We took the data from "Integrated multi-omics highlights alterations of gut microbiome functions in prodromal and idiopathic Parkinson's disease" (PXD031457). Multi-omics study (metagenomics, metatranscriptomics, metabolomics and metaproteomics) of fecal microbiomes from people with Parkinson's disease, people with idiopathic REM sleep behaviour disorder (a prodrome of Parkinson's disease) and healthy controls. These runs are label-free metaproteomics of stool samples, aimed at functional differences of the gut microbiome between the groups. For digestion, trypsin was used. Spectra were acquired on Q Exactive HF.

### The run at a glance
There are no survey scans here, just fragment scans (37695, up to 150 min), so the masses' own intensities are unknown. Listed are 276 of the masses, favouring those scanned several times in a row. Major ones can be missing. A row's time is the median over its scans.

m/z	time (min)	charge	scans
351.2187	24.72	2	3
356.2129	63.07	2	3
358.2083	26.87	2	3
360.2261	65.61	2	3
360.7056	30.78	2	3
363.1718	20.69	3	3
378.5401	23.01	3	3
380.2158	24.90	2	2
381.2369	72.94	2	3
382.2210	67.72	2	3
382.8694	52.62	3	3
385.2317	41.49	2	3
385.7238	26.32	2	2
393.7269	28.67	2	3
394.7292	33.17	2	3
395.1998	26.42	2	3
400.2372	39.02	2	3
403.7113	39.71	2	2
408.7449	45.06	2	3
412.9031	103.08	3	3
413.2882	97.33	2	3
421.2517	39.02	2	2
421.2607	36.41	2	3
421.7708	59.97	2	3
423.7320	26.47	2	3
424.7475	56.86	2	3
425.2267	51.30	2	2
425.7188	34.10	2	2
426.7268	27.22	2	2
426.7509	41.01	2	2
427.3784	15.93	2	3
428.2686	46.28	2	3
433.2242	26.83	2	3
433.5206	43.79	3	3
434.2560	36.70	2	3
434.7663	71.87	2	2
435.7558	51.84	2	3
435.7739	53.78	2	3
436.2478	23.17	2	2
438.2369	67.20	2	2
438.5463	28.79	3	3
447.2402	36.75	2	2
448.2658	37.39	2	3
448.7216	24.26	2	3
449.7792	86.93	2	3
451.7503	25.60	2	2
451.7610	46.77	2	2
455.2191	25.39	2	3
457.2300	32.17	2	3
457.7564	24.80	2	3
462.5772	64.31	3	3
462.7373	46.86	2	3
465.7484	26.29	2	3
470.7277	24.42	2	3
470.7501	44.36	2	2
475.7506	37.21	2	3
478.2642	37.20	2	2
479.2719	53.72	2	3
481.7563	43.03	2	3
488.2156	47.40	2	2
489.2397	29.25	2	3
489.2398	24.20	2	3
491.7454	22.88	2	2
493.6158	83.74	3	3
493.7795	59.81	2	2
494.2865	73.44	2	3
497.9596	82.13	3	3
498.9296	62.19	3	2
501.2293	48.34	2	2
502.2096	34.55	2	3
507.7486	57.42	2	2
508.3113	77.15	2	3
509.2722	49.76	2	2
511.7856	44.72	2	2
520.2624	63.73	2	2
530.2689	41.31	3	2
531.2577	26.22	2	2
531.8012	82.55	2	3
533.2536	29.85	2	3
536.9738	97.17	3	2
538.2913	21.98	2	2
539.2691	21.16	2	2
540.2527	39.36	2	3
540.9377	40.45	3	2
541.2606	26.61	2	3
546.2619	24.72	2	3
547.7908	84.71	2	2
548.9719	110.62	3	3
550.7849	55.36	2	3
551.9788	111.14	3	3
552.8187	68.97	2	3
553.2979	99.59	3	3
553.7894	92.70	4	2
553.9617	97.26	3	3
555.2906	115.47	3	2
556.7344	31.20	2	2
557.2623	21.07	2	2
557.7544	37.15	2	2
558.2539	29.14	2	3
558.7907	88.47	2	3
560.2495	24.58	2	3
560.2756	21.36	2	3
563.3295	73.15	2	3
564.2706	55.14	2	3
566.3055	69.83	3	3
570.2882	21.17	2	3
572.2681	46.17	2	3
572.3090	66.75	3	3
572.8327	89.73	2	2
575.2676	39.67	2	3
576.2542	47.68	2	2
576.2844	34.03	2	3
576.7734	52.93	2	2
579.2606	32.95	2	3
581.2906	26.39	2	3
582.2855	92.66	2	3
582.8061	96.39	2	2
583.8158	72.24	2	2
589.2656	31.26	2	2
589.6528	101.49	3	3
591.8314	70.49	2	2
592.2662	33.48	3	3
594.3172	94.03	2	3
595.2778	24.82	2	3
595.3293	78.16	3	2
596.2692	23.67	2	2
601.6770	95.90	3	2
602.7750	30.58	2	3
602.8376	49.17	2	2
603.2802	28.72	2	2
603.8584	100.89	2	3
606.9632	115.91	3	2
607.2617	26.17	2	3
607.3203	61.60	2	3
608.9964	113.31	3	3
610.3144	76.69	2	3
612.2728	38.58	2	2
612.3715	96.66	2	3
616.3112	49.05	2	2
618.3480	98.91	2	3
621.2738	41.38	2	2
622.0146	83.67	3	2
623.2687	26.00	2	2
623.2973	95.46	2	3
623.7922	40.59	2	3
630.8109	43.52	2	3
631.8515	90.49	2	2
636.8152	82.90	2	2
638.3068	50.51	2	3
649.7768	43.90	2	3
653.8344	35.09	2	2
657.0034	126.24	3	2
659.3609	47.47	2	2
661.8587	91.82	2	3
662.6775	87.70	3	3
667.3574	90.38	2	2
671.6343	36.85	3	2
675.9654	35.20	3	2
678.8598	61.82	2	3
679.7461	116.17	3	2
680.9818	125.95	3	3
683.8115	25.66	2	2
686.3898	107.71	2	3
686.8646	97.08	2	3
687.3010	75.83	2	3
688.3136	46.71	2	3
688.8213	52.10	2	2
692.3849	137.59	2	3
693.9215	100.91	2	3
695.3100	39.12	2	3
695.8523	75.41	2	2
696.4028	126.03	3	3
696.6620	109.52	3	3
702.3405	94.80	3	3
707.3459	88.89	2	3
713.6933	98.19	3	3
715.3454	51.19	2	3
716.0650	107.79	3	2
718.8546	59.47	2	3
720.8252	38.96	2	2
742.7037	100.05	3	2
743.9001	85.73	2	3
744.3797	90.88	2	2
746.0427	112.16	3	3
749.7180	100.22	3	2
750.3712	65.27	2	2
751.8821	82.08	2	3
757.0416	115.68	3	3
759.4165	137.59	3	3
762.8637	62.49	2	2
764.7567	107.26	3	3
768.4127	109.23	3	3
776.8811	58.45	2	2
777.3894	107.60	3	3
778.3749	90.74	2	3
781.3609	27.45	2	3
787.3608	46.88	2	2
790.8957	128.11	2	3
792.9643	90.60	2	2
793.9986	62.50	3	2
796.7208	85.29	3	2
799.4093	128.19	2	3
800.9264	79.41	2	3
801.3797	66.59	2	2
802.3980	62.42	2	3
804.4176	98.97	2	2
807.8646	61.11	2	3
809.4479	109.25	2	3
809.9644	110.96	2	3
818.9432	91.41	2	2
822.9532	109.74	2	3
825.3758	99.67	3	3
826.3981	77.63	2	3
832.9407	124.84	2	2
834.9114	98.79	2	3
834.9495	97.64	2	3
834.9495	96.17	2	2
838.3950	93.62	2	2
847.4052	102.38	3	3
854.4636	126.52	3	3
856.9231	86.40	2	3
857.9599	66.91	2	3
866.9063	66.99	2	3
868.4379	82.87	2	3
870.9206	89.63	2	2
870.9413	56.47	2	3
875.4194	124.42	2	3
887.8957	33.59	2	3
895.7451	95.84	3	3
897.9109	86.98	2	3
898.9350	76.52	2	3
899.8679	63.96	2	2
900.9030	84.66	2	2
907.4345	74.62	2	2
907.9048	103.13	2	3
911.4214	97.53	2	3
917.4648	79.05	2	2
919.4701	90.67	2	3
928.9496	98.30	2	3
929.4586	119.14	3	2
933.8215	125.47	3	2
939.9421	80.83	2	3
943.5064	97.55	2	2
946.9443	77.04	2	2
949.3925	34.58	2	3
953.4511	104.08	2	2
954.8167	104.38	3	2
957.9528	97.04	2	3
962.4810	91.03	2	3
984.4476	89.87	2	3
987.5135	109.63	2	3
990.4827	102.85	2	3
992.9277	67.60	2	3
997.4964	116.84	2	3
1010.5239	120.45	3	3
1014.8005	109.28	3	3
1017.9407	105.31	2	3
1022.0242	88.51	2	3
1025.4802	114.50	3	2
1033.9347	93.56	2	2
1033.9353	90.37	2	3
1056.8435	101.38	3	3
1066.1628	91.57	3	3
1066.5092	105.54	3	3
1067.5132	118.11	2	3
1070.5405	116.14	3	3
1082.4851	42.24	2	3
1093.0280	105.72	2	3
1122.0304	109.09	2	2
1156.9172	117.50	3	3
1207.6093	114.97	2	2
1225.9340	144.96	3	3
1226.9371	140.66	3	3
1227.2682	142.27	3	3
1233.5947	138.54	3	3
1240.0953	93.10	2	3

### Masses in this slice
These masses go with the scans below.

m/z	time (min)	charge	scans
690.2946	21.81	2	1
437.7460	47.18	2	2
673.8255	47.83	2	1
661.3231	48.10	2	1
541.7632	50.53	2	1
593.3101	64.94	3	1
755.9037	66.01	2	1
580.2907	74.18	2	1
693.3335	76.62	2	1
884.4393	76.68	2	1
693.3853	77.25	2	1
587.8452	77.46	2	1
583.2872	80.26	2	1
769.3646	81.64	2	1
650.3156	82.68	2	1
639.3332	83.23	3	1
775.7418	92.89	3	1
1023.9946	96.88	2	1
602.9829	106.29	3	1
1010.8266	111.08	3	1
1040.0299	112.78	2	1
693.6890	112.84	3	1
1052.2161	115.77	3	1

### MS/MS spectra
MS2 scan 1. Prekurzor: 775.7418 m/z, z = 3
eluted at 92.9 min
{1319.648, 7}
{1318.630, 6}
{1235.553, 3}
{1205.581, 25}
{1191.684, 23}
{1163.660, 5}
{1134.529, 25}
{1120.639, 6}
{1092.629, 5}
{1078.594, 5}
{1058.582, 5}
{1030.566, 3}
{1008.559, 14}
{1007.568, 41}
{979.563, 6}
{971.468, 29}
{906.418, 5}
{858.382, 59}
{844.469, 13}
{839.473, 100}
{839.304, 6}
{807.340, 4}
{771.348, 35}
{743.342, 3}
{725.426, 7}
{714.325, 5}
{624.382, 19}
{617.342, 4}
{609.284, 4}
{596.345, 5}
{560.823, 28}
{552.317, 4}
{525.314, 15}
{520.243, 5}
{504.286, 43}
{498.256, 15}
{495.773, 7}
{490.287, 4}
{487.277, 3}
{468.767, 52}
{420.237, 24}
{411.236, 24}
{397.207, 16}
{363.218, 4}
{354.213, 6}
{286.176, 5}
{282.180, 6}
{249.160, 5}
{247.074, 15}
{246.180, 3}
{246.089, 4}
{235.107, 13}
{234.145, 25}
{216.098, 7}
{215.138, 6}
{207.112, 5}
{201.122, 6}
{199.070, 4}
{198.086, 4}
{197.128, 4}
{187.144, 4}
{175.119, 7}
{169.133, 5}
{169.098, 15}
Putative peptide: TRPVAVTNPALAYLSGSETYSK
Match probability: 0.99
Assigned peaks:
{1319.648, 7} <unknown>
{1318.630, 6} <unknown>
{1235.553, 3} <unknown>
{1205.581, 25} <y11>
{1191.684, 23} <b12>
{1163.660, 5} <unknown>
{1134.529, 25} <y10>
{1120.639, 6} <b11>
{1092.629, 5} <unknown>
{1078.594, 5} <unknown>
{1058.582, 5} <unknown>
{1030.566, 3} <unknown>
{1008.559, 14} <unknown>
{1007.568, 41} <b10>
{979.563, 6} <a10>
{971.468, 29} <y9>
{906.418, 5} <unknown>
{858.382, 59} <y8>
{844.469, 13} <unknown>
{839.473, 100} <b8>
{839.304, 6} <unknown>
{807.340, 4} <unknown>
{771.348, 35} <y7>
{743.342, 3} <unknown>
{725.426, 7} <b7>
{714.325, 5} <y6>
{624.382, 19} <b6>
{617.342, 4} <unknown>
{609.284, 4} <y5-18>
{596.345, 5} <b12^2>
{560.823, 28} <b11^2>
{552.317, 4} <b11-17^2>
{525.314, 15} <b5>
{520.243, 5} <unknown>
{504.286, 43} <b10^2>
{498.256, 15} <y4>
{495.773, 7} <b10-17^2>
{490.287, 4} <unknown>
{487.277, 3} <unknown>
{468.767, 52} <b9^2>
{420.237, 24} <b8^2>
{411.236, 24} <b8-18^2>
{397.207, 16} <y3>
{363.218, 4} <b7^2>
{354.213, 6} <b7-18^2>
{286.176, 5} <unknown>
{282.180, 6} <internal PAL>
{249.160, 5} <unknown>
{247.074, 15} <unknown>
{246.180, 3} <unknown>
{246.089, 4} <unknown>
{235.107, 13} <internal AY>
{234.145, 25} <y2>
{216.098, 7} <internal TN>
{215.138, 6} <unknown>
{207.112, 5} <internal AY-28>
{201.122, 6} <internal VT>
{199.070, 4} <unknown>
{198.086, 4} <internal TN-18>
{197.128, 4} <internal PV>
{187.144, 4} <unknown>
{175.119, 7} <unknown>
{169.133, 5} <internal PV-28>
{169.098, 15} <internal PA>

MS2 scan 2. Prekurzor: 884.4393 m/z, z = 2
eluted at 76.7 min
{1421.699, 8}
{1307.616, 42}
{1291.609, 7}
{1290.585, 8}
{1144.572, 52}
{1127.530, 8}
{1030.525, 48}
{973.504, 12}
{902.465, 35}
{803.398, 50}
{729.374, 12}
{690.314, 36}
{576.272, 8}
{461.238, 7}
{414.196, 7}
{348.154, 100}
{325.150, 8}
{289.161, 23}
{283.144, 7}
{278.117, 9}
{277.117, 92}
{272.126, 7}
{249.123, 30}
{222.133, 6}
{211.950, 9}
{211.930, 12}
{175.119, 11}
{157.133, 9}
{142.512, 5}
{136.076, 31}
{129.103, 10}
Putative peptide: FEALYNGAVINTGENR
Match probability: 0.99
Assigned peaks:
{1421.699, 8} <unknown>
{1307.616, 42} <unknown>
{1291.609, 7} <unknown>
{1290.585, 8} <unknown>
{1144.572, 52} <y11>
{1127.530, 8} <y11-17>
{1030.525, 48} <y10>
{973.504, 12} <y9>
{902.465, 35} <y8>
{803.398, 50} <y7>
{729.374, 12} <unknown>
{690.314, 36} <y6>
{576.272, 8} <y5>
{461.238, 7} <b4>
{414.196, 7} <unknown>
{348.154, 100} <b3>
{325.150, 8} <unknown>
{289.161, 23} <y2>
{283.144, 7} <unknown>
{278.117, 9} <unknown>
{277.117, 92} <b2>
{272.126, 7} <unknown>
{249.123, 30} <a2>
{222.133, 6} <unknown>
{211.950, 9} <unknown>
{211.930, 12} <unknown>
{175.119, 11} <y1>
{157.133, 9} <unknown>
{142.512, 5} <unknown>
{136.076, 31} <imm. Y>
{129.103, 10} <unknown>

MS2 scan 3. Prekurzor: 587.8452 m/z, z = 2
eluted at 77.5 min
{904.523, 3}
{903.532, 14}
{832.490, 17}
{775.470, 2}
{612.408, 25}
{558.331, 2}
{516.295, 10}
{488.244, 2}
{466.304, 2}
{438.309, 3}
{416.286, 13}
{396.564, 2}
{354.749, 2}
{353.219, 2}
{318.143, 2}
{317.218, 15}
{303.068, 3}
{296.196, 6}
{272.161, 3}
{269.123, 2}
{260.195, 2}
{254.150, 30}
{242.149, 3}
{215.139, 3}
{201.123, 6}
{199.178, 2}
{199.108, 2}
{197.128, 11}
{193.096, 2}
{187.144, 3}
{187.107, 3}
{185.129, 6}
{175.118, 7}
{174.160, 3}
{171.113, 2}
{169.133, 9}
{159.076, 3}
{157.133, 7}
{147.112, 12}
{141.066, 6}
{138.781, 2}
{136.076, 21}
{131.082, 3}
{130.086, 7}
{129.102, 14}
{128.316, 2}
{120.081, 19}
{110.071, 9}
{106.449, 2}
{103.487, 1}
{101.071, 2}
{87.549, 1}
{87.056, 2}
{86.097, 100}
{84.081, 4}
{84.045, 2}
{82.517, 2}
Putative peptide: GTLAGYPVVGLK
Match probability: 0.99
Assigned peaks:
{904.523, 3} <unknown>
{903.532, 14} <y9>
{832.490, 17} <y8>
{775.470, 2} <y7>
{612.408, 25} <y6>
{558.331, 2} <unknown>
{516.295, 10} <unknown>
{488.244, 2} <unknown>
{466.304, 2} <internal PVVGL>
{438.309, 3} <unknown>
{416.286, 13} <y4>
{396.564, 2} <unknown>
{354.749, 2} <unknown>
{353.219, 2} <internal PVVG>
{318.143, 2} <internal GYP>
{317.218, 15} <y3>
{303.068, 3} <unknown>
{296.196, 6} <internal PVV>
{272.161, 3} <b3>
{269.123, 2} <unknown>
{260.195, 2} <y2>
{254.150, 30} <b3-18>
{242.149, 3} <internal LAG>
{215.139, 3} <internal TL>
{201.123, 6} <unknown>
{199.178, 2} <unknown>
{199.108, 2} <unknown>
{197.128, 11} <internal PV>
{193.096, 2} <unknown>
{187.144, 3} <internal TL-28>
{187.107, 3} <unknown>
{185.129, 6} <internal LA>
{175.118, 7} <unknown>
{174.160, 3} <unknown>
{171.113, 2} <internal GL>
{169.133, 9} <internal PV-28>
{159.076, 3} <b2>
{157.133, 7} <internal LA-28>
{147.112, 12} <y1>
{141.066, 6} <b2-18>
{138.781, 2} <unknown>
{136.076, 21} <imm. Y>
{131.082, 3} <a2>
{130.086, 7} <y1-17>
{129.102, 14} <y1-18>
{128.316, 2} <unknown>
{120.081, 19} <unknown>
{110.071, 9} <unknown>
{106.449, 2} <unknown>
{103.487, 1} <unknown>
{101.071, 2} <unknown>
{87.549, 1} <unknown>
{87.056, 2} <unknown>
{86.097, 100} <imm. L/I>
{84.081, 4} <imm. K-17>
{84.045, 2} <unknown>
{82.517, 2} <unknown>

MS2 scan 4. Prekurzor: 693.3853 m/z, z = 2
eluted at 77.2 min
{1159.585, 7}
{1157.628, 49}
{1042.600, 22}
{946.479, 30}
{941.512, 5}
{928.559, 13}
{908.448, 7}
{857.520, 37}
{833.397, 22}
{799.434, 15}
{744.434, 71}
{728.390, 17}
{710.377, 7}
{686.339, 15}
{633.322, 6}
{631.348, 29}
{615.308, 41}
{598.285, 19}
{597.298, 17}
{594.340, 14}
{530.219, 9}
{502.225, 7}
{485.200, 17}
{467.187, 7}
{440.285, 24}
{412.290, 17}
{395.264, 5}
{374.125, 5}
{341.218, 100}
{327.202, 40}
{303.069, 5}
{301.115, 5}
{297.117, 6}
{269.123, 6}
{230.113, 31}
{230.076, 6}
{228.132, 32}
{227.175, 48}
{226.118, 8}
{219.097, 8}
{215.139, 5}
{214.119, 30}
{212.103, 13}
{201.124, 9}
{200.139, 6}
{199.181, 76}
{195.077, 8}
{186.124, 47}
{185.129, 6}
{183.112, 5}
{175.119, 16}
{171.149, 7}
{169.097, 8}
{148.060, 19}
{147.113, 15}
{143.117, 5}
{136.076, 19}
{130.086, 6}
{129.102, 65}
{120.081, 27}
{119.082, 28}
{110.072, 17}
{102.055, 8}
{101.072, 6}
Putative peptide: IINVLGSDNKLAE
Match probability: 0.99
Assigned peaks:
{1159.585, 7} <y11>
{1157.628, 49} <unknown>
{1042.600, 22} <unknown>
{946.479, 30} <y9>
{941.512, 5} <unknown>
{928.559, 13} <unknown>
{908.448, 7} <unknown>
{857.520, 37} <unknown>
{833.397, 22} <y8>
{799.434, 15} <unknown>
{744.434, 71} <unknown>
{728.390, 17} <unknown>
{710.377, 7} <unknown>
{686.339, 15} <unknown>
{633.322, 6} <unknown>
{631.348, 29} <unknown>
{615.308, 41} <unknown>
{598.285, 19} <unknown>
{597.298, 17} <unknown>
{594.340, 14} <unknown>
{530.219, 9} <unknown>
{502.225, 7} <unknown>
{485.200, 17} <unknown>
{467.187, 7} <unknown>
{440.285, 24} <b4>
{412.290, 17} <a4>
{395.264, 5} <unknown>
{374.125, 5} <unknown>
{341.218, 100} <b3>
{327.202, 40} <internal INV>
{303.069, 5} <unknown>
{301.115, 5} <unknown>
{297.117, 6} <unknown>
{269.123, 6} <unknown>
{230.113, 31} <unknown>
{230.076, 6} <unknown>
{228.132, 32} <unknown>
{227.175, 48} <b2>
{226.118, 8} <unknown>
{219.097, 8} <y2>
{215.139, 5} <unknown>
{214.119, 30} <unknown>
{212.103, 13} <unknown>
{201.124, 9} <unknown>
{200.139, 6} <unknown>
{199.181, 76} <a2>
{195.077, 8} <unknown>
{186.124, 47} <unknown>
{185.129, 6} <unknown>
{183.112, 5} <unknown>
{175.119, 16} <unknown>
{171.149, 7} <unknown>
{169.097, 8} <unknown>
{148.060, 19} <y1>
{147.113, 15} <unknown>
{143.117, 5} <unknown>
{136.076, 19} <unknown>
{130.086, 6} <unknown>
{129.102, 65} <unknown>
{120.081, 27} <unknown>
{119.082, 28} <unknown>
{110.072, 17} <unknown>
{102.055, 8} <imm. E>
{101.072, 6} <unknown>

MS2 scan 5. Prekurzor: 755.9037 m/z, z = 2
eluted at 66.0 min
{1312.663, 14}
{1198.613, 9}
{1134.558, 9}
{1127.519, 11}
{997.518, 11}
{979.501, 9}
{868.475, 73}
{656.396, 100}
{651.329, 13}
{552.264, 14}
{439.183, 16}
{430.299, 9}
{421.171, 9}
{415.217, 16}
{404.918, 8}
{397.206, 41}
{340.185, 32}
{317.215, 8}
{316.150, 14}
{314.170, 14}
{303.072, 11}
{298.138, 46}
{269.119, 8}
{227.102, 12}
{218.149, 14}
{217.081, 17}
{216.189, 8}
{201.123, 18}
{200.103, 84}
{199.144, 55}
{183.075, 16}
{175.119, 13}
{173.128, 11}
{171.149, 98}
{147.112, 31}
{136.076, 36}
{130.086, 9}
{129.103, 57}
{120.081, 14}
Putative peptide: VVDTVEPDPELVAK
Match probability: 0.99
Assigned peaks:
{1312.663, 14} <y12>
{1198.613, 9} <unknown>
{1134.558, 9} <unknown>
{1127.519, 11} <unknown>
{997.518, 11} <y9>
{979.501, 9} <y9-18>
{868.475, 73} <y8>
{656.396, 100} <y6>
{651.329, 13} <internal PDPELV>
{552.264, 14} <internal PDPEL>
{439.183, 16} <internal EPDP>
{430.299, 9} <y4>
{421.171, 9} <unknown>
{415.217, 16} <b4>
{404.918, 8} <unknown>
{397.206, 41} <b4-18>
{340.185, 32} <internal PEL>
{317.215, 8} <y3>
{316.150, 14} <internal VDT>
{314.170, 14} <b3>
{303.072, 11} <unknown>
{298.138, 46} <internal VDT-18>
{269.119, 8} <unknown>
{227.102, 12} <internal EP>
{218.149, 14} <y2>
{217.081, 17} <internal DT>
{216.189, 8} <unknown>
{201.123, 18} <y2-17>
{200.103, 84} <unknown>
{199.144, 55} <b2>
{183.075, 16} <unknown>
{175.119, 13} <unknown>
{173.128, 11} <unknown>
{171.149, 98} <a2>
{147.112, 31} <y1>
{136.076, 36} <unknown>
{130.086, 9} <y1-17>
{129.103, 57} <y1-18>
{120.081, 14} <unknown>

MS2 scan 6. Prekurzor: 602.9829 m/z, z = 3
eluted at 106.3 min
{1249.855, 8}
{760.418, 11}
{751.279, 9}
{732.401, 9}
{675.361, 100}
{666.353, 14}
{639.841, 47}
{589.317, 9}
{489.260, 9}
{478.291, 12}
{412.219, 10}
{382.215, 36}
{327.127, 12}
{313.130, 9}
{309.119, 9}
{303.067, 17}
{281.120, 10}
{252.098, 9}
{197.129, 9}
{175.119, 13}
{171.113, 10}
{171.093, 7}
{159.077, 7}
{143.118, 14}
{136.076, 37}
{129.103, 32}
Putative peptide: EGTGIATSLVDLGDRFR
Match probability: 0.99
Assigned peaks:
{1249.855, 8} <unknown>
{760.418, 11} <y14^2>
{751.279, 9} <unknown>
{732.401, 9} <unknown>
{675.361, 100} <y12^2>
{666.353, 14} <y12-18^2>
{639.841, 47} <y11^2>
{589.317, 9} <y10^2>
{489.260, 9} <y8^2>
{478.291, 12} <y3>
{412.219, 10} <unknown>
{382.215, 36} <y6^2>
{327.127, 12} <b4-18>
{313.130, 9} <unknown>
{309.119, 9} <unknown>
{303.067, 17} <unknown>
{281.120, 10} <unknown>
{252.098, 9} <unknown>
{197.129, 9} <unknown>
{175.119, 13} <y1>
{171.113, 10} <internal GI>
{171.093, 7} <unknown>
{159.077, 7} <a2>
{143.118, 14} <internal GI-28>
{136.076, 37} <unknown>
{129.103, 32} <unknown>

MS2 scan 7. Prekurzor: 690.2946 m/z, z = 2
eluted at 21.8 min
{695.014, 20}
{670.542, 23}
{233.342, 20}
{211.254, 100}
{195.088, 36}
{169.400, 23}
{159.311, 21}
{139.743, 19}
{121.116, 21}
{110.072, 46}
Putative peptide: HGSDSGVYDTEGR
Match probability: 0.60
Competing matches: something else, probability 0.40
Assigned peaks:
{695.014, 20} <unknown>
{670.542, 23} <unknown>
{233.342, 20} <unknown>
{211.254, 100} <unknown>
{195.088, 36} <b2>
{169.400, 23} <unknown>
{159.311, 21} <unknown>
{139.743, 19} <unknown>
{121.116, 21} <unknown>
{110.072, 46} <imm. H>

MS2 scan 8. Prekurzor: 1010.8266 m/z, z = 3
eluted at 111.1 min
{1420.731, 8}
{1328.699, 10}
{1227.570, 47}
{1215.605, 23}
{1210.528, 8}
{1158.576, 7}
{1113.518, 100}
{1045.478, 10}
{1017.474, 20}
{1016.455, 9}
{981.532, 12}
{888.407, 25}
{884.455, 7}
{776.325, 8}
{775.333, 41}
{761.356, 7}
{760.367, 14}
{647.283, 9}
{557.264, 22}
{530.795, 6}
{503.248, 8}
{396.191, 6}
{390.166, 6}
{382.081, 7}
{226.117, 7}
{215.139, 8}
Putative peptide: LPYEWALDGISNTQTINPGALGNNEGER with an M+1 precursor
Match probability: 0.90
Assigned peaks:
{1420.731, 8} <unknown>
{1328.699, 10} <unknown>
{1227.570, 47} <y12>
{1215.605, 23} <unknown>
{1210.528, 8} <y12-17>
{1158.576, 7} <b10>
{1113.518, 100} <y11>
{1045.478, 10} <b9>
{1017.474, 20} <unknown>
{1016.455, 9} <y10>
{981.532, 12} <unknown>
{888.407, 25} <y8>
{884.455, 7} <unknown>
{776.325, 8} <unknown>
{775.333, 41} <y7>
{761.356, 7} <unknown>
{760.367, 14} <b6>
{647.283, 9} <internal PYEWA>
{557.264, 22} <y11^2>
{530.795, 6} <unknown>
{503.248, 8} <b4>
{396.191, 6} <unknown>
{390.166, 6} <internal PYE>
{382.081, 7} <unknown>
{226.117, 7} <internal PGA>
{215.139, 8} <internal TI>

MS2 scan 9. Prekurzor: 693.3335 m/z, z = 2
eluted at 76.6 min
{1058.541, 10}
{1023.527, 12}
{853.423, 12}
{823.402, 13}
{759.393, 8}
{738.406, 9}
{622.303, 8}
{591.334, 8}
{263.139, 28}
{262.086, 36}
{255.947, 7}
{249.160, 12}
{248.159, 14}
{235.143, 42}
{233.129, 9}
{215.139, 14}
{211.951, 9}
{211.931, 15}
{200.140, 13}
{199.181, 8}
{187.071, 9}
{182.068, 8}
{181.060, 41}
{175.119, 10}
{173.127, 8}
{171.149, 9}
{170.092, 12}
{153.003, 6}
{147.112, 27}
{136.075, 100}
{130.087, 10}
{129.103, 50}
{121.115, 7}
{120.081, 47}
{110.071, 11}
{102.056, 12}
Putative peptide: NM(ox)TGLDFTEITK
Match probability: 0.95
Assigned peaks:
{1058.541, 10} <unknown>
{1023.527, 12} <y9>
{853.423, 12} <y7>
{823.402, 13} <unknown>
{759.393, 8} <unknown>
{738.406, 9} <y6>
{622.303, 8} <unknown>
{591.334, 8} <y5>
{263.139, 28} <unknown>
{262.086, 36} <b2>
{255.947, 7} <unknown>
{249.160, 12} <unknown>
{248.159, 14} <y2>
{235.143, 42} <unknown>
{233.129, 9} <unknown>
{215.139, 14} <unknown>
{211.951, 9} <unknown>
{211.931, 15} <unknown>
{200.140, 13} <unknown>
{199.181, 8} <unknown>
{187.071, 9} <unknown>
{182.068, 8} <unknown>
{181.060, 41} <unknown>
{175.119, 10} <unknown>
{173.127, 8} <unknown>
{171.149, 9} <unknown>
{170.092, 12} <unknown>
{153.003, 6} <unknown>
{147.112, 27} <y1>
{136.075, 100} <unknown>
{130.087, 10} <y1-17>
{129.103, 50} <y1-18>
{121.115, 7} <unknown>
{120.081, 47} <imm. F>
{110.071, 11} <unknown>
{102.056, 12} <imm. E>

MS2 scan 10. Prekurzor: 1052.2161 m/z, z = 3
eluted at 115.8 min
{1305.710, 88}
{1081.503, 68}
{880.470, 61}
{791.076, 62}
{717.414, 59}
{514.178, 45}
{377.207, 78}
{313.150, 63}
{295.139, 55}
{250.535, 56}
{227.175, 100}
Putative peptide: LLYQDTLQYHPTGVAFPSQIYGALVTEK with an M+2 precursor
Match probability: 0.60
Competing matches: something else, probability 0.40
Assigned peaks:
{1305.710, 88} <y12>
{1081.503, 68} <unknown>
{880.470, 61} <y8>
{791.076, 62} <unknown>
{717.414, 59} <y7>
{514.178, 45} <unknown>
{377.207, 78} <y3>
{313.150, 63} <internal PSQ>
{295.139, 55} <internal PSQ-18>
{250.535, 56} <unknown>
{227.175, 100} <b2>

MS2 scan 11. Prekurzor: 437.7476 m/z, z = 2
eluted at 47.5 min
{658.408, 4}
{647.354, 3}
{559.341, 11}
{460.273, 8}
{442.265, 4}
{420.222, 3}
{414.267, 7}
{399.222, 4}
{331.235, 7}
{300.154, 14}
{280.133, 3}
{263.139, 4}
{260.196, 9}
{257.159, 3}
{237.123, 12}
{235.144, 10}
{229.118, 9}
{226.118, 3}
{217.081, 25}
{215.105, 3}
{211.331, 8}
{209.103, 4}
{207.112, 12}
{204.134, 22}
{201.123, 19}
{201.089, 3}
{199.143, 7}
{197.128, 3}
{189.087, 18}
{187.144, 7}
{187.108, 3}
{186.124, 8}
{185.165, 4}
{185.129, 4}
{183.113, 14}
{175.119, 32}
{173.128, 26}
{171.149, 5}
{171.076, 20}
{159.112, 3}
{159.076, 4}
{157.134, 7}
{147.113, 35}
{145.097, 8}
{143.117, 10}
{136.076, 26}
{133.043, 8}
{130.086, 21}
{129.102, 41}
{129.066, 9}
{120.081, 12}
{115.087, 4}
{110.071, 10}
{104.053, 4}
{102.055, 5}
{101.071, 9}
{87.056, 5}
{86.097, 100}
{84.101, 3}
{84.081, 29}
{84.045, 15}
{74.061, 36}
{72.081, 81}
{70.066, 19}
Putative peptide: TDVVEALK
Match probability: 0.95
Assigned peaks:
{658.408, 4} <y6>
{647.354, 3} <unknown>
{559.341, 11} <y5>
{460.273, 8} <y4>
{442.265, 4} <y4-18>
{420.222, 3} <unknown>
{414.267, 7} <unknown>
{399.222, 4} <internal VVEA>
{331.235, 7} <y3>
{300.154, 14} <internal VEA>
{280.133, 3} <unknown>
{263.139, 4} <unknown>
{260.196, 9} <y2>
{257.159, 3} <unknown>
{237.123, 12} <unknown>
{235.144, 10} <unknown>
{229.118, 9} <internal VE>
{226.118, 3} <unknown>
{217.081, 25} <b2>
{215.105, 3} <unknown>
{211.331, 8} <unknown>
{209.103, 4} <unknown>
{207.112, 12} <unknown>
{204.134, 22} <unknown>
{201.123, 19} <internal VE-28>
{201.089, 3} <unknown>
{199.143, 7} <internal VV>
{197.128, 3} <unknown>
{189.087, 18} <a2>
{187.144, 7} <unknown>
{187.108, 3} <unknown>
{186.124, 8} <unknown>
{185.165, 4} <unknown>
{185.129, 4} <internal AL>
{183.113, 14} <unknown>
{175.119, 32} <unknown>
{173.128, 26} <unknown>
{171.149, 5} <internal VV-28>
{171.076, 20} <unknown>
{159.112, 3} <unknown>
{159.076, 4} <unknown>
{157.134, 7} <internal AL-28>
{147.113, 35} <y1>
{145.097, 8} <unknown>
{143.117, 10} <unknown>
{136.076, 26} <unknown>
{133.043, 8} <unknown>
{130.086, 21} <y1-17>
{129.102, 41} <y1-18>
{129.066, 9} <unknown>
{120.081, 12} <unknown>
{115.087, 4} <unknown>
{110.071, 10} <unknown>
{104.053, 4} <unknown>
{102.055, 5} <imm. E>
{101.071, 9} <unknown>
{87.056, 5} <unknown>
{86.097, 100} <imm. L/I>
{84.101, 3} <unknown>
{84.081, 29} <imm. K-17>
{84.045, 15} <imm. E-18>
{74.061, 36} <a1>
{72.081, 81} <imm. V>
{70.066, 19} <unknown>

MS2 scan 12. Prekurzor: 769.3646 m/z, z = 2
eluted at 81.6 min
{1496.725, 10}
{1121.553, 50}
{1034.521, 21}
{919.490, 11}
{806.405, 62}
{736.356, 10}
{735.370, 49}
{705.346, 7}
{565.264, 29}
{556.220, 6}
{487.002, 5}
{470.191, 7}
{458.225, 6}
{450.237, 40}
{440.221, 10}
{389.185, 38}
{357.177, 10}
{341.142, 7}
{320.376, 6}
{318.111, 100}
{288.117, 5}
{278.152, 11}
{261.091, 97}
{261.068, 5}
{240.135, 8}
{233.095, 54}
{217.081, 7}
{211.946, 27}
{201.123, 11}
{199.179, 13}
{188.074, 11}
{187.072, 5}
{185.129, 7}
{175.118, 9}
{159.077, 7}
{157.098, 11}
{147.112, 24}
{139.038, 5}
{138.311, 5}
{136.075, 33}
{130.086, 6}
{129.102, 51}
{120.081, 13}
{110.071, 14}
Putative peptide: none found

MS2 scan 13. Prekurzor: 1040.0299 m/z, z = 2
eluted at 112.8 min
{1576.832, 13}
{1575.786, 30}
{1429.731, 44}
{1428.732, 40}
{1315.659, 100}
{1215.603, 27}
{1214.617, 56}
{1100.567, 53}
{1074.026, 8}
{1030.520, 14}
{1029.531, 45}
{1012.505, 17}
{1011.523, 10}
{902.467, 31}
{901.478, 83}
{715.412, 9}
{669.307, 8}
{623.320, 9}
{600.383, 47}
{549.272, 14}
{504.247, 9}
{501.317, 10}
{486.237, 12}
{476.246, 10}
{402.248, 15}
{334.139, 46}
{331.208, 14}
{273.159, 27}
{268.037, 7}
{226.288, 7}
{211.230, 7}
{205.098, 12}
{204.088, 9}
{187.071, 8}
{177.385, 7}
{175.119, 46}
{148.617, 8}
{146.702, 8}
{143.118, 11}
Putative peptide: GLFGEFLTNAQGEDVVAGVR
Match probability: 0.99
Assigned peaks:
{1576.832, 13} <unknown>
{1575.786, 30} <y15>
{1429.731, 44} <y14 iso1>
{1428.732, 40} <y14>
{1315.659, 100} <y13>
{1215.603, 27} <unknown>
{1214.617, 56} <y12>
{1100.567, 53} <y11>
{1074.026, 8} <unknown>
{1030.520, 14} <unknown>
{1029.531, 45} <y10>
{1012.505, 17} <y10-17>
{1011.523, 10} <y19^2>
{902.467, 31} <unknown>
{901.478, 83} <y9>
{715.412, 9} <y7>
{669.307, 8} <unknown>
{623.320, 9} <unknown>
{600.383, 47} <y6>
{549.272, 14} <unknown>
{504.247, 9} <b5>
{501.317, 10} <y5>
{486.237, 12} <b5-18>
{476.246, 10} <unknown>
{402.248, 15} <y4>
{334.139, 46} <internal FGE>
{331.208, 14} <y3>
{273.159, 27} <unknown>
{268.037, 7} <unknown>
{226.288, 7} <unknown>
{211.230, 7} <unknown>
{205.098, 12} <internal FG>
{204.088, 9} <unknown>
{187.071, 8} <internal GE>
{177.385, 7} <unknown>
{175.119, 46} <y1>
{148.617, 8} <unknown>
{146.702, 8} <unknown>
{143.118, 11} <a2>

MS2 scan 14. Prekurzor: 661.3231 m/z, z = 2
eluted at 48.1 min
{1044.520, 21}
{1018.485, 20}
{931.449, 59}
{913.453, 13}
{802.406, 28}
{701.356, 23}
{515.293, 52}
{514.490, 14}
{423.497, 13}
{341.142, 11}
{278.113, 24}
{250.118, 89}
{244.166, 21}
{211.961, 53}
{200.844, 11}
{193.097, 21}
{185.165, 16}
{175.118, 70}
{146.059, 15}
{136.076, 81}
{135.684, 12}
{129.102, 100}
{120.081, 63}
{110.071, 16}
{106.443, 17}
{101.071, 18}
Putative peptide: NYLETGEPVGSR
Match probability: 0.98
Assigned peaks:
{1044.520, 21} <unknown>
{1018.485, 20} <unknown>
{931.449, 59} <y9>
{913.453, 13} <unknown>
{802.406, 28} <y8>
{701.356, 23} <y7>
{515.293, 52} <y5>
{514.490, 14} <unknown>
{423.497, 13} <unknown>
{341.142, 11} <unknown>
{278.113, 24} <b2>
{250.118, 89} <a2>
{244.166, 21} <unknown>
{211.961, 53} <unknown>
{200.844, 11} <unknown>
{193.097, 21} <unknown>
{185.165, 16} <unknown>
{175.118, 70} <y1>
{146.059, 15} <unknown>
{136.076, 81} <imm. Y>
{135.684, 12} <unknown>
{129.102, 100} <unknown>
{120.081, 63} <unknown>
{110.071, 16} <unknown>
{106.443, 17} <unknown>
{101.071, 18} <unknown>

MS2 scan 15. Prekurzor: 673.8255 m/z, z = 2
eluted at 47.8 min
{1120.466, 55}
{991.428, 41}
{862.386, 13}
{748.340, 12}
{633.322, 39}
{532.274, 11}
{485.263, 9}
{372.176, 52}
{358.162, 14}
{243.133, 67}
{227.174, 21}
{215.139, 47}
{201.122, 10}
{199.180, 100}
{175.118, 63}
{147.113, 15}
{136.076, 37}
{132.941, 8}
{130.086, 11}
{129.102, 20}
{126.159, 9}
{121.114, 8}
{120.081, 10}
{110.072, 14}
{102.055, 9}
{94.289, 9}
Putative peptide: ILEENDTLEDR
Match probability: 0.99
Assigned peaks:
{1120.466, 55} <y9>
{991.428, 41} <y8>
{862.386, 13} <y7>
{748.340, 12} <y6>
{633.322, 39} <y5>
{532.274, 11} <y4>
{485.263, 9} <b4>
{372.176, 52} <internal LEE>
{358.162, 14} <internal LED>
{243.133, 67} <internal LE>
{227.174, 21} <b2>
{215.139, 47} <internal TL>
{201.122, 10} <unknown>
{199.180, 100} <a2>
{175.118, 63} <y1>
{147.113, 15} <unknown>
{136.076, 37} <unknown>
{132.941, 8} <unknown>
{130.086, 11} <unknown>
{129.102, 20} <unknown>
{126.159, 9} <unknown>
{121.114, 8} <unknown>
{120.081, 10} <unknown>
{110.072, 14} <unknown>
{102.055, 9} <imm. E>
{94.289, 9} <unknown>

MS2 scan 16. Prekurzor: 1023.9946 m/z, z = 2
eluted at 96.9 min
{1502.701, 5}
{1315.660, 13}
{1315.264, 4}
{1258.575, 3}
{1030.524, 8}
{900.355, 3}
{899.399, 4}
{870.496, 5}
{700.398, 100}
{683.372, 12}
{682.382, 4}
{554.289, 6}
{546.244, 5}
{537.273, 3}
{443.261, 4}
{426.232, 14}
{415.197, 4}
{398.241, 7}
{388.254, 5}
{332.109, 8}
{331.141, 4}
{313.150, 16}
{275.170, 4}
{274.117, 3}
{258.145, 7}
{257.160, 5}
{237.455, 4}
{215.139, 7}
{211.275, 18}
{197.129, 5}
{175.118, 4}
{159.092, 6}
Putative peptide: LTTDDWGDIC(cam)GIPTNLQK
Match probability: 0.90
Assigned peaks:
{1502.701, 5} <unknown>
{1315.660, 13} <y12>
{1315.264, 4} <unknown>
{1258.575, 3} <unknown>
{1030.524, 8} <y9>
{900.355, 3} <unknown>
{899.399, 4} <unknown>
{870.496, 5} <y8>
{700.398, 100} <y6>
{683.372, 12} <y6-17>
{682.382, 4} <y6-18>
{554.289, 6} <internal PTNLQ>
{546.244, 5} <b5>
{537.273, 3} <unknown>
{443.261, 4} <unknown>
{426.232, 14} <internal IPTN>
{415.197, 4} <unknown>
{398.241, 7} <unknown>
{388.254, 5} <y3>
{332.109, 8} <internal TDD>
{331.141, 4} <internal IC(cam)G>
{313.150, 16} <internal PTN>
{275.170, 4} <y2>
{274.117, 3} <unknown>
{258.145, 7} <y2-17>
{257.160, 5} <y2-18>
{237.455, 4} <unknown>
{215.139, 7} <b2>
{211.275, 18} <unknown>
{197.129, 5} <b2-18>
{175.118, 4} <unknown>
{159.092, 6} <imm. W>

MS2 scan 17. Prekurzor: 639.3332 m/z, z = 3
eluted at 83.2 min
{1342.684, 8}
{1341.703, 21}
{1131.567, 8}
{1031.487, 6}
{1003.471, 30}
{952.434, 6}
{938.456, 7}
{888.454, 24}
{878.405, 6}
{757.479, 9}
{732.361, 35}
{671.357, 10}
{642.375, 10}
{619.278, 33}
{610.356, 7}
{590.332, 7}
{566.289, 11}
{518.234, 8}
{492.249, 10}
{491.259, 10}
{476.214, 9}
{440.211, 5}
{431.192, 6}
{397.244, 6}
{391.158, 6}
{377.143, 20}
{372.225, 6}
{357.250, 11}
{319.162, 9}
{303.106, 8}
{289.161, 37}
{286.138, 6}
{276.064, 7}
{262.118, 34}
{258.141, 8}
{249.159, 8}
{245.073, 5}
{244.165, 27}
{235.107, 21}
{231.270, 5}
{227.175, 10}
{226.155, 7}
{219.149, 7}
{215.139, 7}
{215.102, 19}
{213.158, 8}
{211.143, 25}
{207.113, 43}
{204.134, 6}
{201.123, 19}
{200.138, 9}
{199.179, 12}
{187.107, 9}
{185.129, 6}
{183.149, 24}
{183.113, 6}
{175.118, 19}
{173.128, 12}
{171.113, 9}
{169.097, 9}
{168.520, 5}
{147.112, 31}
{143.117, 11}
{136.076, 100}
Putative peptide: VDFNVPLKDGVITNDNR
Match probability: 0.99
Assigned peaks:
{1342.684, 8} <unknown>
{1341.703, 21} <y12>
{1131.567, 8} <y10>
{1031.487, 6} <unknown>
{1003.471, 30} <y9>
{952.434, 6} <unknown>
{938.456, 7} <unknown>
{888.454, 24} <y8>
{878.405, 6} <unknown>
{757.479, 9} <unknown>
{732.361, 35} <y6>
{671.357, 10} <y12^2>
{642.375, 10} <unknown>
{619.278, 33} <y5>
{610.356, 7} <internal PLKDGV>
{590.332, 7} <unknown>
{566.289, 11} <y10^2>
{518.234, 8} <y4>
{492.249, 10} <unknown>
{491.259, 10} <unknown>
{476.214, 9} <b4>
{440.211, 5} <unknown>
{431.192, 6} <unknown>
{397.244, 6} <unknown>
{391.158, 6} <unknown>
{377.143, 20} <internal DFN>
{372.225, 6} <unknown>
{357.250, 11} <unknown>
{319.162, 9} <unknown>
{303.106, 8} <unknown>
{289.161, 37} <y2>
{286.138, 6} <unknown>
{276.064, 7} <unknown>
{262.118, 34} <unknown>
{258.141, 8} <unknown>
{249.159, 8} <unknown>
{245.073, 5} <unknown>
{244.165, 27} <unknown>
{235.107, 21} <unknown>
{231.270, 5} <unknown>
{227.175, 10} <unknown>
{226.155, 7} <unknown>
{219.149, 7} <unknown>
{215.139, 7} <unknown>
{215.102, 19} <b2>
{213.158, 8} <unknown>
{211.143, 25} <unknown>
{207.113, 43} <unknown>
{204.134, 6} <unknown>
{201.123, 19} <unknown>
{200.138, 9} <unknown>
{199.179, 12} <unknown>
{187.107, 9} <a2>
{185.129, 6} <unknown>
{183.149, 24} <unknown>
{183.113, 6} <unknown>
{175.118, 19} <y1>
{173.128, 12} <unknown>
{171.113, 9} <unknown>
{169.097, 9} <unknown>
{168.520, 5} <unknown>
{147.112, 31} <unknown>
{143.117, 11} <unknown>
{136.076, 100} <unknown>

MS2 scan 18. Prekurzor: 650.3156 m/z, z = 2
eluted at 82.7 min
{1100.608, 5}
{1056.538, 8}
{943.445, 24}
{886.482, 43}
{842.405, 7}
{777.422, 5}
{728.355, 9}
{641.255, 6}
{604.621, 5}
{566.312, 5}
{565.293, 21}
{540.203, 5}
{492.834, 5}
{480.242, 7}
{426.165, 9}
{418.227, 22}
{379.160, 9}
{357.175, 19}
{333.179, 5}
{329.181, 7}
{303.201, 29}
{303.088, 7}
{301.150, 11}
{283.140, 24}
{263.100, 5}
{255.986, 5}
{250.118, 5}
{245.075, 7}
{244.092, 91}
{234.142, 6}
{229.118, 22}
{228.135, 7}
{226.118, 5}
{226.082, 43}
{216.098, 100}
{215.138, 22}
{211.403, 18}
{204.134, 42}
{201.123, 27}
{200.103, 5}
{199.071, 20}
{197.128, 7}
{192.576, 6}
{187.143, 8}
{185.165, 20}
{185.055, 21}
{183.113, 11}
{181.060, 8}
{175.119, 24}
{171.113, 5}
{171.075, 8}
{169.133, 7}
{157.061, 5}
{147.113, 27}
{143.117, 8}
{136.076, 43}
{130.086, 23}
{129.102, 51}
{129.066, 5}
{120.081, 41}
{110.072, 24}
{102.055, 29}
Putative peptide: NEITNYFDVGK
Match probability: 0.99
Assigned peaks:
{1100.608, 5} <unknown>
{1056.538, 8} <y9>
{943.445, 24} <y8>
{886.482, 43} <unknown>
{842.405, 7} <y7>
{777.422, 5} <unknown>
{728.355, 9} <y6>
{641.255, 6} <unknown>
{604.621, 5} <unknown>
{566.312, 5} <unknown>
{565.293, 21} <y5>
{540.203, 5} <internal NYFD>
{492.834, 5} <unknown>
{480.242, 7} <unknown>
{426.165, 9} <internal YFD>
{418.227, 22} <y4>
{379.160, 9} <internal TNY>
{357.175, 19} <b3>
{333.179, 5} <unknown>
{329.181, 7} <a3>
{303.201, 29} <y3>
{303.088, 7} <unknown>
{301.150, 11} <unknown>
{283.140, 24} <unknown>
{263.100, 5} <internal FD>
{255.986, 5} <unknown>
{250.118, 5} <unknown>
{245.075, 7} <unknown>
{244.092, 91} <b2>
{234.142, 6} <unknown>
{229.118, 22} <unknown>
{228.135, 7} <unknown>
{226.118, 5} <unknown>
{226.082, 43} <b2-18>
{216.098, 100} <a2>
{215.138, 22} <internal IT>
{211.403, 18} <unknown>
{204.134, 42} <y2>
{201.123, 27} <unknown>
{200.103, 5} <unknown>
{199.071, 20} <unknown>
{197.128, 7} <internal IT-18>
{192.576, 6} <unknown>
{187.143, 8} <internal IT-28>
{185.165, 20} <unknown>
{185.055, 21} <unknown>
{183.113, 11} <unknown>
{181.060, 8} <unknown>
{175.119, 24} <unknown>
{171.113, 5} <unknown>
{171.075, 8} <unknown>
{169.133, 7} <unknown>
{157.061, 5} <unknown>
{147.113, 27} <y1>
{143.117, 8} <unknown>
{136.076, 43} <imm. Y>
{130.086, 23} <y1-17>
{129.102, 51} <y1-18>
{129.066, 5} <unknown>
{120.081, 41} <imm. F>
{110.072, 24} <unknown>
{102.055, 29} <imm. E>

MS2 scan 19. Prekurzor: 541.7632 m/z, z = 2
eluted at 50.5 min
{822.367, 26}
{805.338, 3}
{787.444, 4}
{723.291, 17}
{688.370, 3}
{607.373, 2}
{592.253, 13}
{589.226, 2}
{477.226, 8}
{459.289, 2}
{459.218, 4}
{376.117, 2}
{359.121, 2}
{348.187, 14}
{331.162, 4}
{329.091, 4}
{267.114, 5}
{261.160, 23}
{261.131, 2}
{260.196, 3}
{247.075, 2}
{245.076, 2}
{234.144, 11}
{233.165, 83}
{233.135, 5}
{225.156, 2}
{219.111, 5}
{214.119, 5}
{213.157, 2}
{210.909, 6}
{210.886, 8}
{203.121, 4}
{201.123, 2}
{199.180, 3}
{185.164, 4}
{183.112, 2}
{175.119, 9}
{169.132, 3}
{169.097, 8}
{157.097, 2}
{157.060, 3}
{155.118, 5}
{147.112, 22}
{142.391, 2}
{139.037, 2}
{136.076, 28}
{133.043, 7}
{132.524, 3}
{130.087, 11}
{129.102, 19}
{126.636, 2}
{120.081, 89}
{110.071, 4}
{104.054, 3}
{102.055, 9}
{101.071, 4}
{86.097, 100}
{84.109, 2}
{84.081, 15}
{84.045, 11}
Putative peptide: FIVMDENSK
Match probability: 0.99
Assigned peaks:
{822.367, 26} <y7>
{805.338, 3} <y7-17>
{787.444, 4} <unknown>
{723.291, 17} <y6>
{688.370, 3} <unknown>
{607.373, 2} <unknown>
{592.253, 13} <y5>
{589.226, 2} <unknown>
{477.226, 8} <y4>
{459.289, 2} <unknown>
{459.218, 4} <y4-18>
{376.117, 2} <internal MDE>
{359.121, 2} <internal DEN>
{348.187, 14} <y3>
{331.162, 4} <y3-17>
{329.091, 4} <unknown>
{267.114, 5} <unknown>
{261.160, 23} <b2>
{261.131, 2} <unknown>
{260.196, 3} <unknown>
{247.075, 2} <internal MD>
{245.076, 2} <internal DE>
{234.144, 11} <y2>
{233.165, 83} <a2>
{233.135, 5} <unknown>
{225.156, 2} <unknown>
{219.111, 5} <unknown>
{214.119, 5} <unknown>
{213.157, 2} <unknown>
{210.909, 6} <unknown>
{210.886, 8} <unknown>
{203.121, 4} <unknown>
{201.123, 2} <unknown>
{199.180, 3} <unknown>
{185.164, 4} <unknown>
{183.112, 2} <unknown>
{175.119, 9} <unknown>
{169.132, 3} <unknown>
{169.097, 8} <unknown>
{157.097, 2} <unknown>
{157.060, 3} <unknown>
{155.118, 5} <unknown>
{147.112, 22} <y1>
{142.391, 2} <unknown>
{139.037, 2} <unknown>
{136.076, 28} <unknown>
{133.043, 7} <unknown>
{132.524, 3} <unknown>
{130.087, 11} <y1-17>
{129.102, 19} <y1-18>
{126.636, 2} <unknown>
{120.081, 89} <imm. F>
{110.071, 4} <unknown>
{104.054, 3} <imm. M>
{102.055, 9} <imm. E>
{101.071, 4} <unknown>
{86.097, 100} <imm. L/I>
{84.109, 2} <unknown>
{84.081, 15} <imm. K-17>
{84.045, 11} <imm. E-18>

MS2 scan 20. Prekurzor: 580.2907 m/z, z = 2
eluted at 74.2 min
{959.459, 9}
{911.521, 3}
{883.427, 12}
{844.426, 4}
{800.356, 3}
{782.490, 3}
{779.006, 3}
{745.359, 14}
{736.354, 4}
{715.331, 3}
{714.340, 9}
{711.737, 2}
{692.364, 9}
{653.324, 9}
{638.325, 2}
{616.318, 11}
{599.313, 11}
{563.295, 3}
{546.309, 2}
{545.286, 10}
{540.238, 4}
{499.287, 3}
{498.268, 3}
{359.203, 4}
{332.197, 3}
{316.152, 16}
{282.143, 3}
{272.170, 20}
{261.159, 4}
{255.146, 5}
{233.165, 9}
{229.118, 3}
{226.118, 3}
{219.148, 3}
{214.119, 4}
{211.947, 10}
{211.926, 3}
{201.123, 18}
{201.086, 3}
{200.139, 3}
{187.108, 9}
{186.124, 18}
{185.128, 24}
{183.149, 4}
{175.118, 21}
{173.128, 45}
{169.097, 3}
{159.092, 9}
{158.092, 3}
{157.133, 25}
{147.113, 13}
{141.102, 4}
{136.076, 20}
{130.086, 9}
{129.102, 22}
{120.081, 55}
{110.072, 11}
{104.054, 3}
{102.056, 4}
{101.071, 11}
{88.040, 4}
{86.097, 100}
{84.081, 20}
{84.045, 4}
Putative peptide: SLDVEAWSPR
Match probability: 0.99
Assigned peaks:
{959.459, 9} <y8>
{911.521, 3} <unknown>
{883.427, 12} <unknown>
{844.426, 4} <y7>
{800.356, 3} <unknown>
{782.490, 3} <unknown>
{779.006, 3} <unknown>
{745.359, 14} <y6>
{736.354, 4} <unknown>
{715.331, 3} <unknown>
{714.340, 9} <unknown>
{711.737, 2} <unknown>
{692.364, 9} <unknown>
{653.324, 9} <unknown>
{638.325, 2} <unknown>
{616.318, 11} <y5>
{599.313, 11} <unknown>
{563.295, 3} <unknown>
{546.309, 2} <unknown>
{545.286, 10} <y4>
{540.238, 4} <unknown>
{499.287, 3} <unknown>
{498.268, 3} <unknown>
{359.203, 4} <y3>
{332.197, 3} <unknown>
{316.152, 16} <b3>
{282.143, 3} <unknown>
{272.170, 20} <y2>
{261.159, 4} <unknown>
{255.146, 5} <y2-17>
{233.165, 9} <unknown>
{229.118, 3} <internal LD>
{226.118, 3} <unknown>
{219.148, 3} <unknown>
{214.119, 4} <unknown>
{211.947, 10} <unknown>
{211.926, 3} <unknown>
{201.123, 18} <b2>
{201.086, 3} <internal EA>
{200.139, 3} <unknown>
{187.108, 9} <unknown>
{186.124, 18} <unknown>
{185.128, 24} <unknown>
{183.149, 4} <unknown>
{175.118, 21} <y1>
{173.128, 45} <a2>
{169.097, 3} <unknown>
{159.092, 9} <imm. W>
{158.092, 3} <y1-17>
{157.133, 25} <unknown>
{147.113, 13} <unknown>
{141.102, 4} <unknown>
{136.076, 20} <unknown>
{130.086, 9} <unknown>
{129.102, 22} <unknown>
{120.081, 55} <unknown>
{110.072, 11} <unknown>
{104.054, 3} <unknown>
{102.056, 4} <imm. E>
{101.071, 11} <unknown>
{88.040, 4} <imm. D>
{86.097, 100} <imm. L/I>
{84.081, 20} <unknown>
{84.045, 4} <imm. E-18>

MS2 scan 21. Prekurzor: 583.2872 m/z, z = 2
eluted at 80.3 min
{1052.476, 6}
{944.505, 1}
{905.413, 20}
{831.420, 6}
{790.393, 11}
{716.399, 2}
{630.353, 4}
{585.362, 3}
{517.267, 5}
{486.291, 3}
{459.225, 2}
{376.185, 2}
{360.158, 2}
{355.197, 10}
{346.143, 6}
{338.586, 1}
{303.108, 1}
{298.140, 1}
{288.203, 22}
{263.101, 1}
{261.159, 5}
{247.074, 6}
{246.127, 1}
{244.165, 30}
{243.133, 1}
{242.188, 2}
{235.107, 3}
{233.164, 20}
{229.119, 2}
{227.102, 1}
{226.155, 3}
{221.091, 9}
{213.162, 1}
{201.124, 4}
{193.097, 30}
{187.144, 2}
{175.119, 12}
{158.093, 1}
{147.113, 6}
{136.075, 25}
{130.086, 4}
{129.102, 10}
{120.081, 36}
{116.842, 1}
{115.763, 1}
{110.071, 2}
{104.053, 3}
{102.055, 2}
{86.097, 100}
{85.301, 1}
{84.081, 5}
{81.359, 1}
Putative peptide: IFDC(cam)LNDIR
Match probability: 0.50
Competing matches: IFDC(cam)LNDLR, probability 0.50
Assigned peaks for the leading candidate:
{1052.476, 6} <y8>
{944.505, 1} <unknown>
{905.413, 20} <y7>
{831.420, 6} <unknown>
{790.393, 11} <y6>
{716.399, 2} <unknown>
{630.353, 4} <y5>
{585.362, 3} <unknown>
{517.267, 5} <y4>
{486.291, 3} <unknown>
{459.225, 2} <unknown>
{376.185, 2} <b3>
{360.158, 2} <unknown>
{355.197, 10} <unknown>
{346.143, 6} <unknown>
{338.586, 1} <unknown>
{303.108, 1} <unknown>
{298.140, 1} <unknown>
{288.203, 22} <y2>
{263.101, 1} <internal FD>
{261.159, 5} <b2>
{247.074, 6} <unknown>
{246.127, 1} <unknown>
{244.165, 30} <unknown>
{243.133, 1} <unknown>
{242.188, 2} <unknown>
{235.107, 3} <internal FD-28>
{233.164, 20} <a2>
{229.119, 2} <internal DI>
{227.102, 1} <unknown>
{226.155, 3} <unknown>
{221.091, 9} <unknown>
{213.162, 1} <unknown>
{201.124, 4} <internal DI-28>
{193.097, 30} <unknown>
{187.144, 2} <unknown>
{175.119, 12} <y1>
{158.093, 1} <y1-17>
{147.113, 6} <unknown>
{136.075, 25} <unknown>
{130.086, 4} <unknown>
{129.102, 10} <unknown>
{120.081, 36} <imm. F>
{116.842, 1} <unknown>
{115.763, 1} <unknown>
{110.071, 2} <unknown>
{104.053, 3} <unknown>
{102.055, 2} <unknown>
{86.097, 100} <imm. L/I>
{85.301, 1} <unknown>
{84.081, 5} <unknown>
{81.359, 1} <unknown>

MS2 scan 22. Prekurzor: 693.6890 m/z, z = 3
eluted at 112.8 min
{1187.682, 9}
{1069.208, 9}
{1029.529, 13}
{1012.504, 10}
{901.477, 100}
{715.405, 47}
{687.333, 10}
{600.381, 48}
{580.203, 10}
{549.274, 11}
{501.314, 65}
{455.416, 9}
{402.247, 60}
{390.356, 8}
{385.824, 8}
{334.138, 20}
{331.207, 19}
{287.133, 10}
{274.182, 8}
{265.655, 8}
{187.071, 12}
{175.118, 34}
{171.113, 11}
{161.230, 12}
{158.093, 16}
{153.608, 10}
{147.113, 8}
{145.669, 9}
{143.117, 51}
The same neutral mass as scan 13, in a different charge state and at about the same time. Recurring here: scan 13's y1, y3, y4, y5, y6, y7, y9 and y10.
Putative peptide: GLFGEFLTNAQGEDVVAGVR
Match probability: 0.90
Assigned peaks:
{1187.682, 9} <unknown>
{1069.208, 9} <unknown>
{1029.529, 13} <y10>
{1012.504, 10} <y10-17>
{901.477, 100} <y9>
{715.405, 47} <y7>
{687.333, 10} <unknown>
{600.381, 48} <y6>
{580.203, 10} <unknown>
{549.274, 11} <unknown>
{501.314, 65} <y5>
{455.416, 9} <unknown>
{402.247, 60} <y4>
{390.356, 8} <unknown>
{385.824, 8} <unknown>
{334.138, 20} <internal FGE>
{331.207, 19} <y3>
{287.133, 10} <internal TNA>
{274.182, 8} <unknown>
{265.655, 8} <unknown>
{187.071, 12} <internal GE>
{175.118, 34} <y1>
{171.113, 11} <b2>
{161.230, 12} <unknown>
{158.093, 16} <y1-17>
{153.608, 10} <unknown>
{147.113, 8} <unknown>
{145.669, 9} <unknown>
{143.117, 51} <a2>

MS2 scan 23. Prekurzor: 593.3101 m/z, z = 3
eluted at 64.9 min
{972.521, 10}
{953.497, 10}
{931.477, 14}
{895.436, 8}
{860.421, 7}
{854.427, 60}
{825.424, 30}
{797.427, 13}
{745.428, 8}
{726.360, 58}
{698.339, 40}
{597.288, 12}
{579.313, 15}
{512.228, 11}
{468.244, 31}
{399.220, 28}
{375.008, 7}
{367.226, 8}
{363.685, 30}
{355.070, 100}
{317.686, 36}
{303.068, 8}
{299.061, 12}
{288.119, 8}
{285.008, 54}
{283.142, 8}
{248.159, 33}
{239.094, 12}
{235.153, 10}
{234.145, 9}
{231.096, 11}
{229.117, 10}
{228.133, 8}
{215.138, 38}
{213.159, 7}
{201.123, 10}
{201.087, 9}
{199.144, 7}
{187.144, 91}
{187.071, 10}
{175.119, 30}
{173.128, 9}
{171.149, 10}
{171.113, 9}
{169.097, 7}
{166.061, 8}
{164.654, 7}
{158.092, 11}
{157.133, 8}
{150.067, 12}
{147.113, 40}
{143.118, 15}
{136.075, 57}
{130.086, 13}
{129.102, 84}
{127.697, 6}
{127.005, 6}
Putative peptide: TLIHNM(ox)VVGVTEGYTK
Match probability: 0.99
Assigned peaks:
{972.521, 10} <unknown>
{953.497, 10} <y9>
{931.477, 14} <unknown>
{895.436, 8} <unknown>
{860.421, 7} <unknown>
{854.427, 60} <y8>
{825.424, 30} <b7>
{797.427, 13} <unknown>
{745.428, 8} <unknown>
{726.360, 58} <b6>
{698.339, 40} <y6>
{597.288, 12} <y5>
{579.313, 15} <b5>
{512.228, 11} <internal IHNM(ox)>
{468.244, 31} <y4>
{399.220, 28} <unknown>
{375.008, 7} <unknown>
{367.226, 8} <unknown>
{363.685, 30} <b6^2>
{355.070, 100} <unknown>
{317.686, 36} <unknown>
{303.068, 8} <unknown>
{299.061, 12} <unknown>
{288.119, 8} <internal TEG>
{285.008, 54} <unknown>
{283.142, 8} <unknown>
{248.159, 33} <y2>
{239.094, 12} <unknown>
{235.153, 10} <unknown>
{234.145, 9} <unknown>
{231.096, 11} <internal TE>
{229.117, 10} <unknown>
{228.133, 8} <unknown>
{215.138, 38} <b2>
{213.159, 7} <unknown>
{201.123, 10} <internal VT>
{201.087, 9} <unknown>
{199.144, 7} <internal VV>
{187.144, 91} <a2>
{187.071, 10} <internal EG>
{175.119, 30} <unknown>
{173.128, 9} <internal VT-28>
{171.149, 10} <internal VV-28>
{171.113, 9} <unknown>
{169.097, 7} <unknown>
{166.061, 8} <unknown>
{164.654, 7} <unknown>
{158.092, 11} <unknown>
{157.133, 8} <unknown>
{150.067, 12} <unknown>
{147.113, 40} <y1>
{143.118, 15} <unknown>
{136.075, 57} <imm. Y>
{130.086, 13} <y1-17>
{129.102, 84} <y1-18>
{127.697, 6} <unknown>
{127.005, 6} <unknown>

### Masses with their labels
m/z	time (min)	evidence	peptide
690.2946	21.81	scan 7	HGSDSGVYDTEGR (uncertain)
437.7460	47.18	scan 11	TDVVEALK
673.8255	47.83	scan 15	ILEENDTLEDR
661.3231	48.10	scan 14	NYLETGEPVGSR
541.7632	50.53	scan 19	FIVMDENSK
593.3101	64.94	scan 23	TLIHNM(ox)VVGVTEGYTK
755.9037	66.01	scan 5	VVDTVEPDPELVAK
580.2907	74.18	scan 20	SLDVEAWSPR
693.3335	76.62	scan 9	NM(ox)TGLDFTEITK
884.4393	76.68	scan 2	FEALYNGAVINTGENR
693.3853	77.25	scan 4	IINVLGSDNKLAE
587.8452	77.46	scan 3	GTLAGYPVVGLK
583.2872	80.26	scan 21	IFDC(cam)LNDIR (I or L uncertain)
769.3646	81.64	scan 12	no label
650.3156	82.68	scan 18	NEITNYFDVGK
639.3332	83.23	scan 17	VDFNVPLKDGVITNDNR
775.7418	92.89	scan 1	TRPVAVTNPALAYLSGSETYSK
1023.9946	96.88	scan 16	LTTDDWGDIC(cam)GIPTNLQK
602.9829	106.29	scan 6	EGTGIATSLVDLGDRFR
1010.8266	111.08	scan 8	LPYEWALDGISNTQTINPGALGNNEGER with an M+1 precursor
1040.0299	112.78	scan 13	GLFGEFLTNAQGEDVVAGVR
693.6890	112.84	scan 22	GLFGEFLTNAQGEDVVAGVR
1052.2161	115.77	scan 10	LLYQDTLQYHPTGVAFPSQIYGALVTEK with an M+2 precursor (uncertain)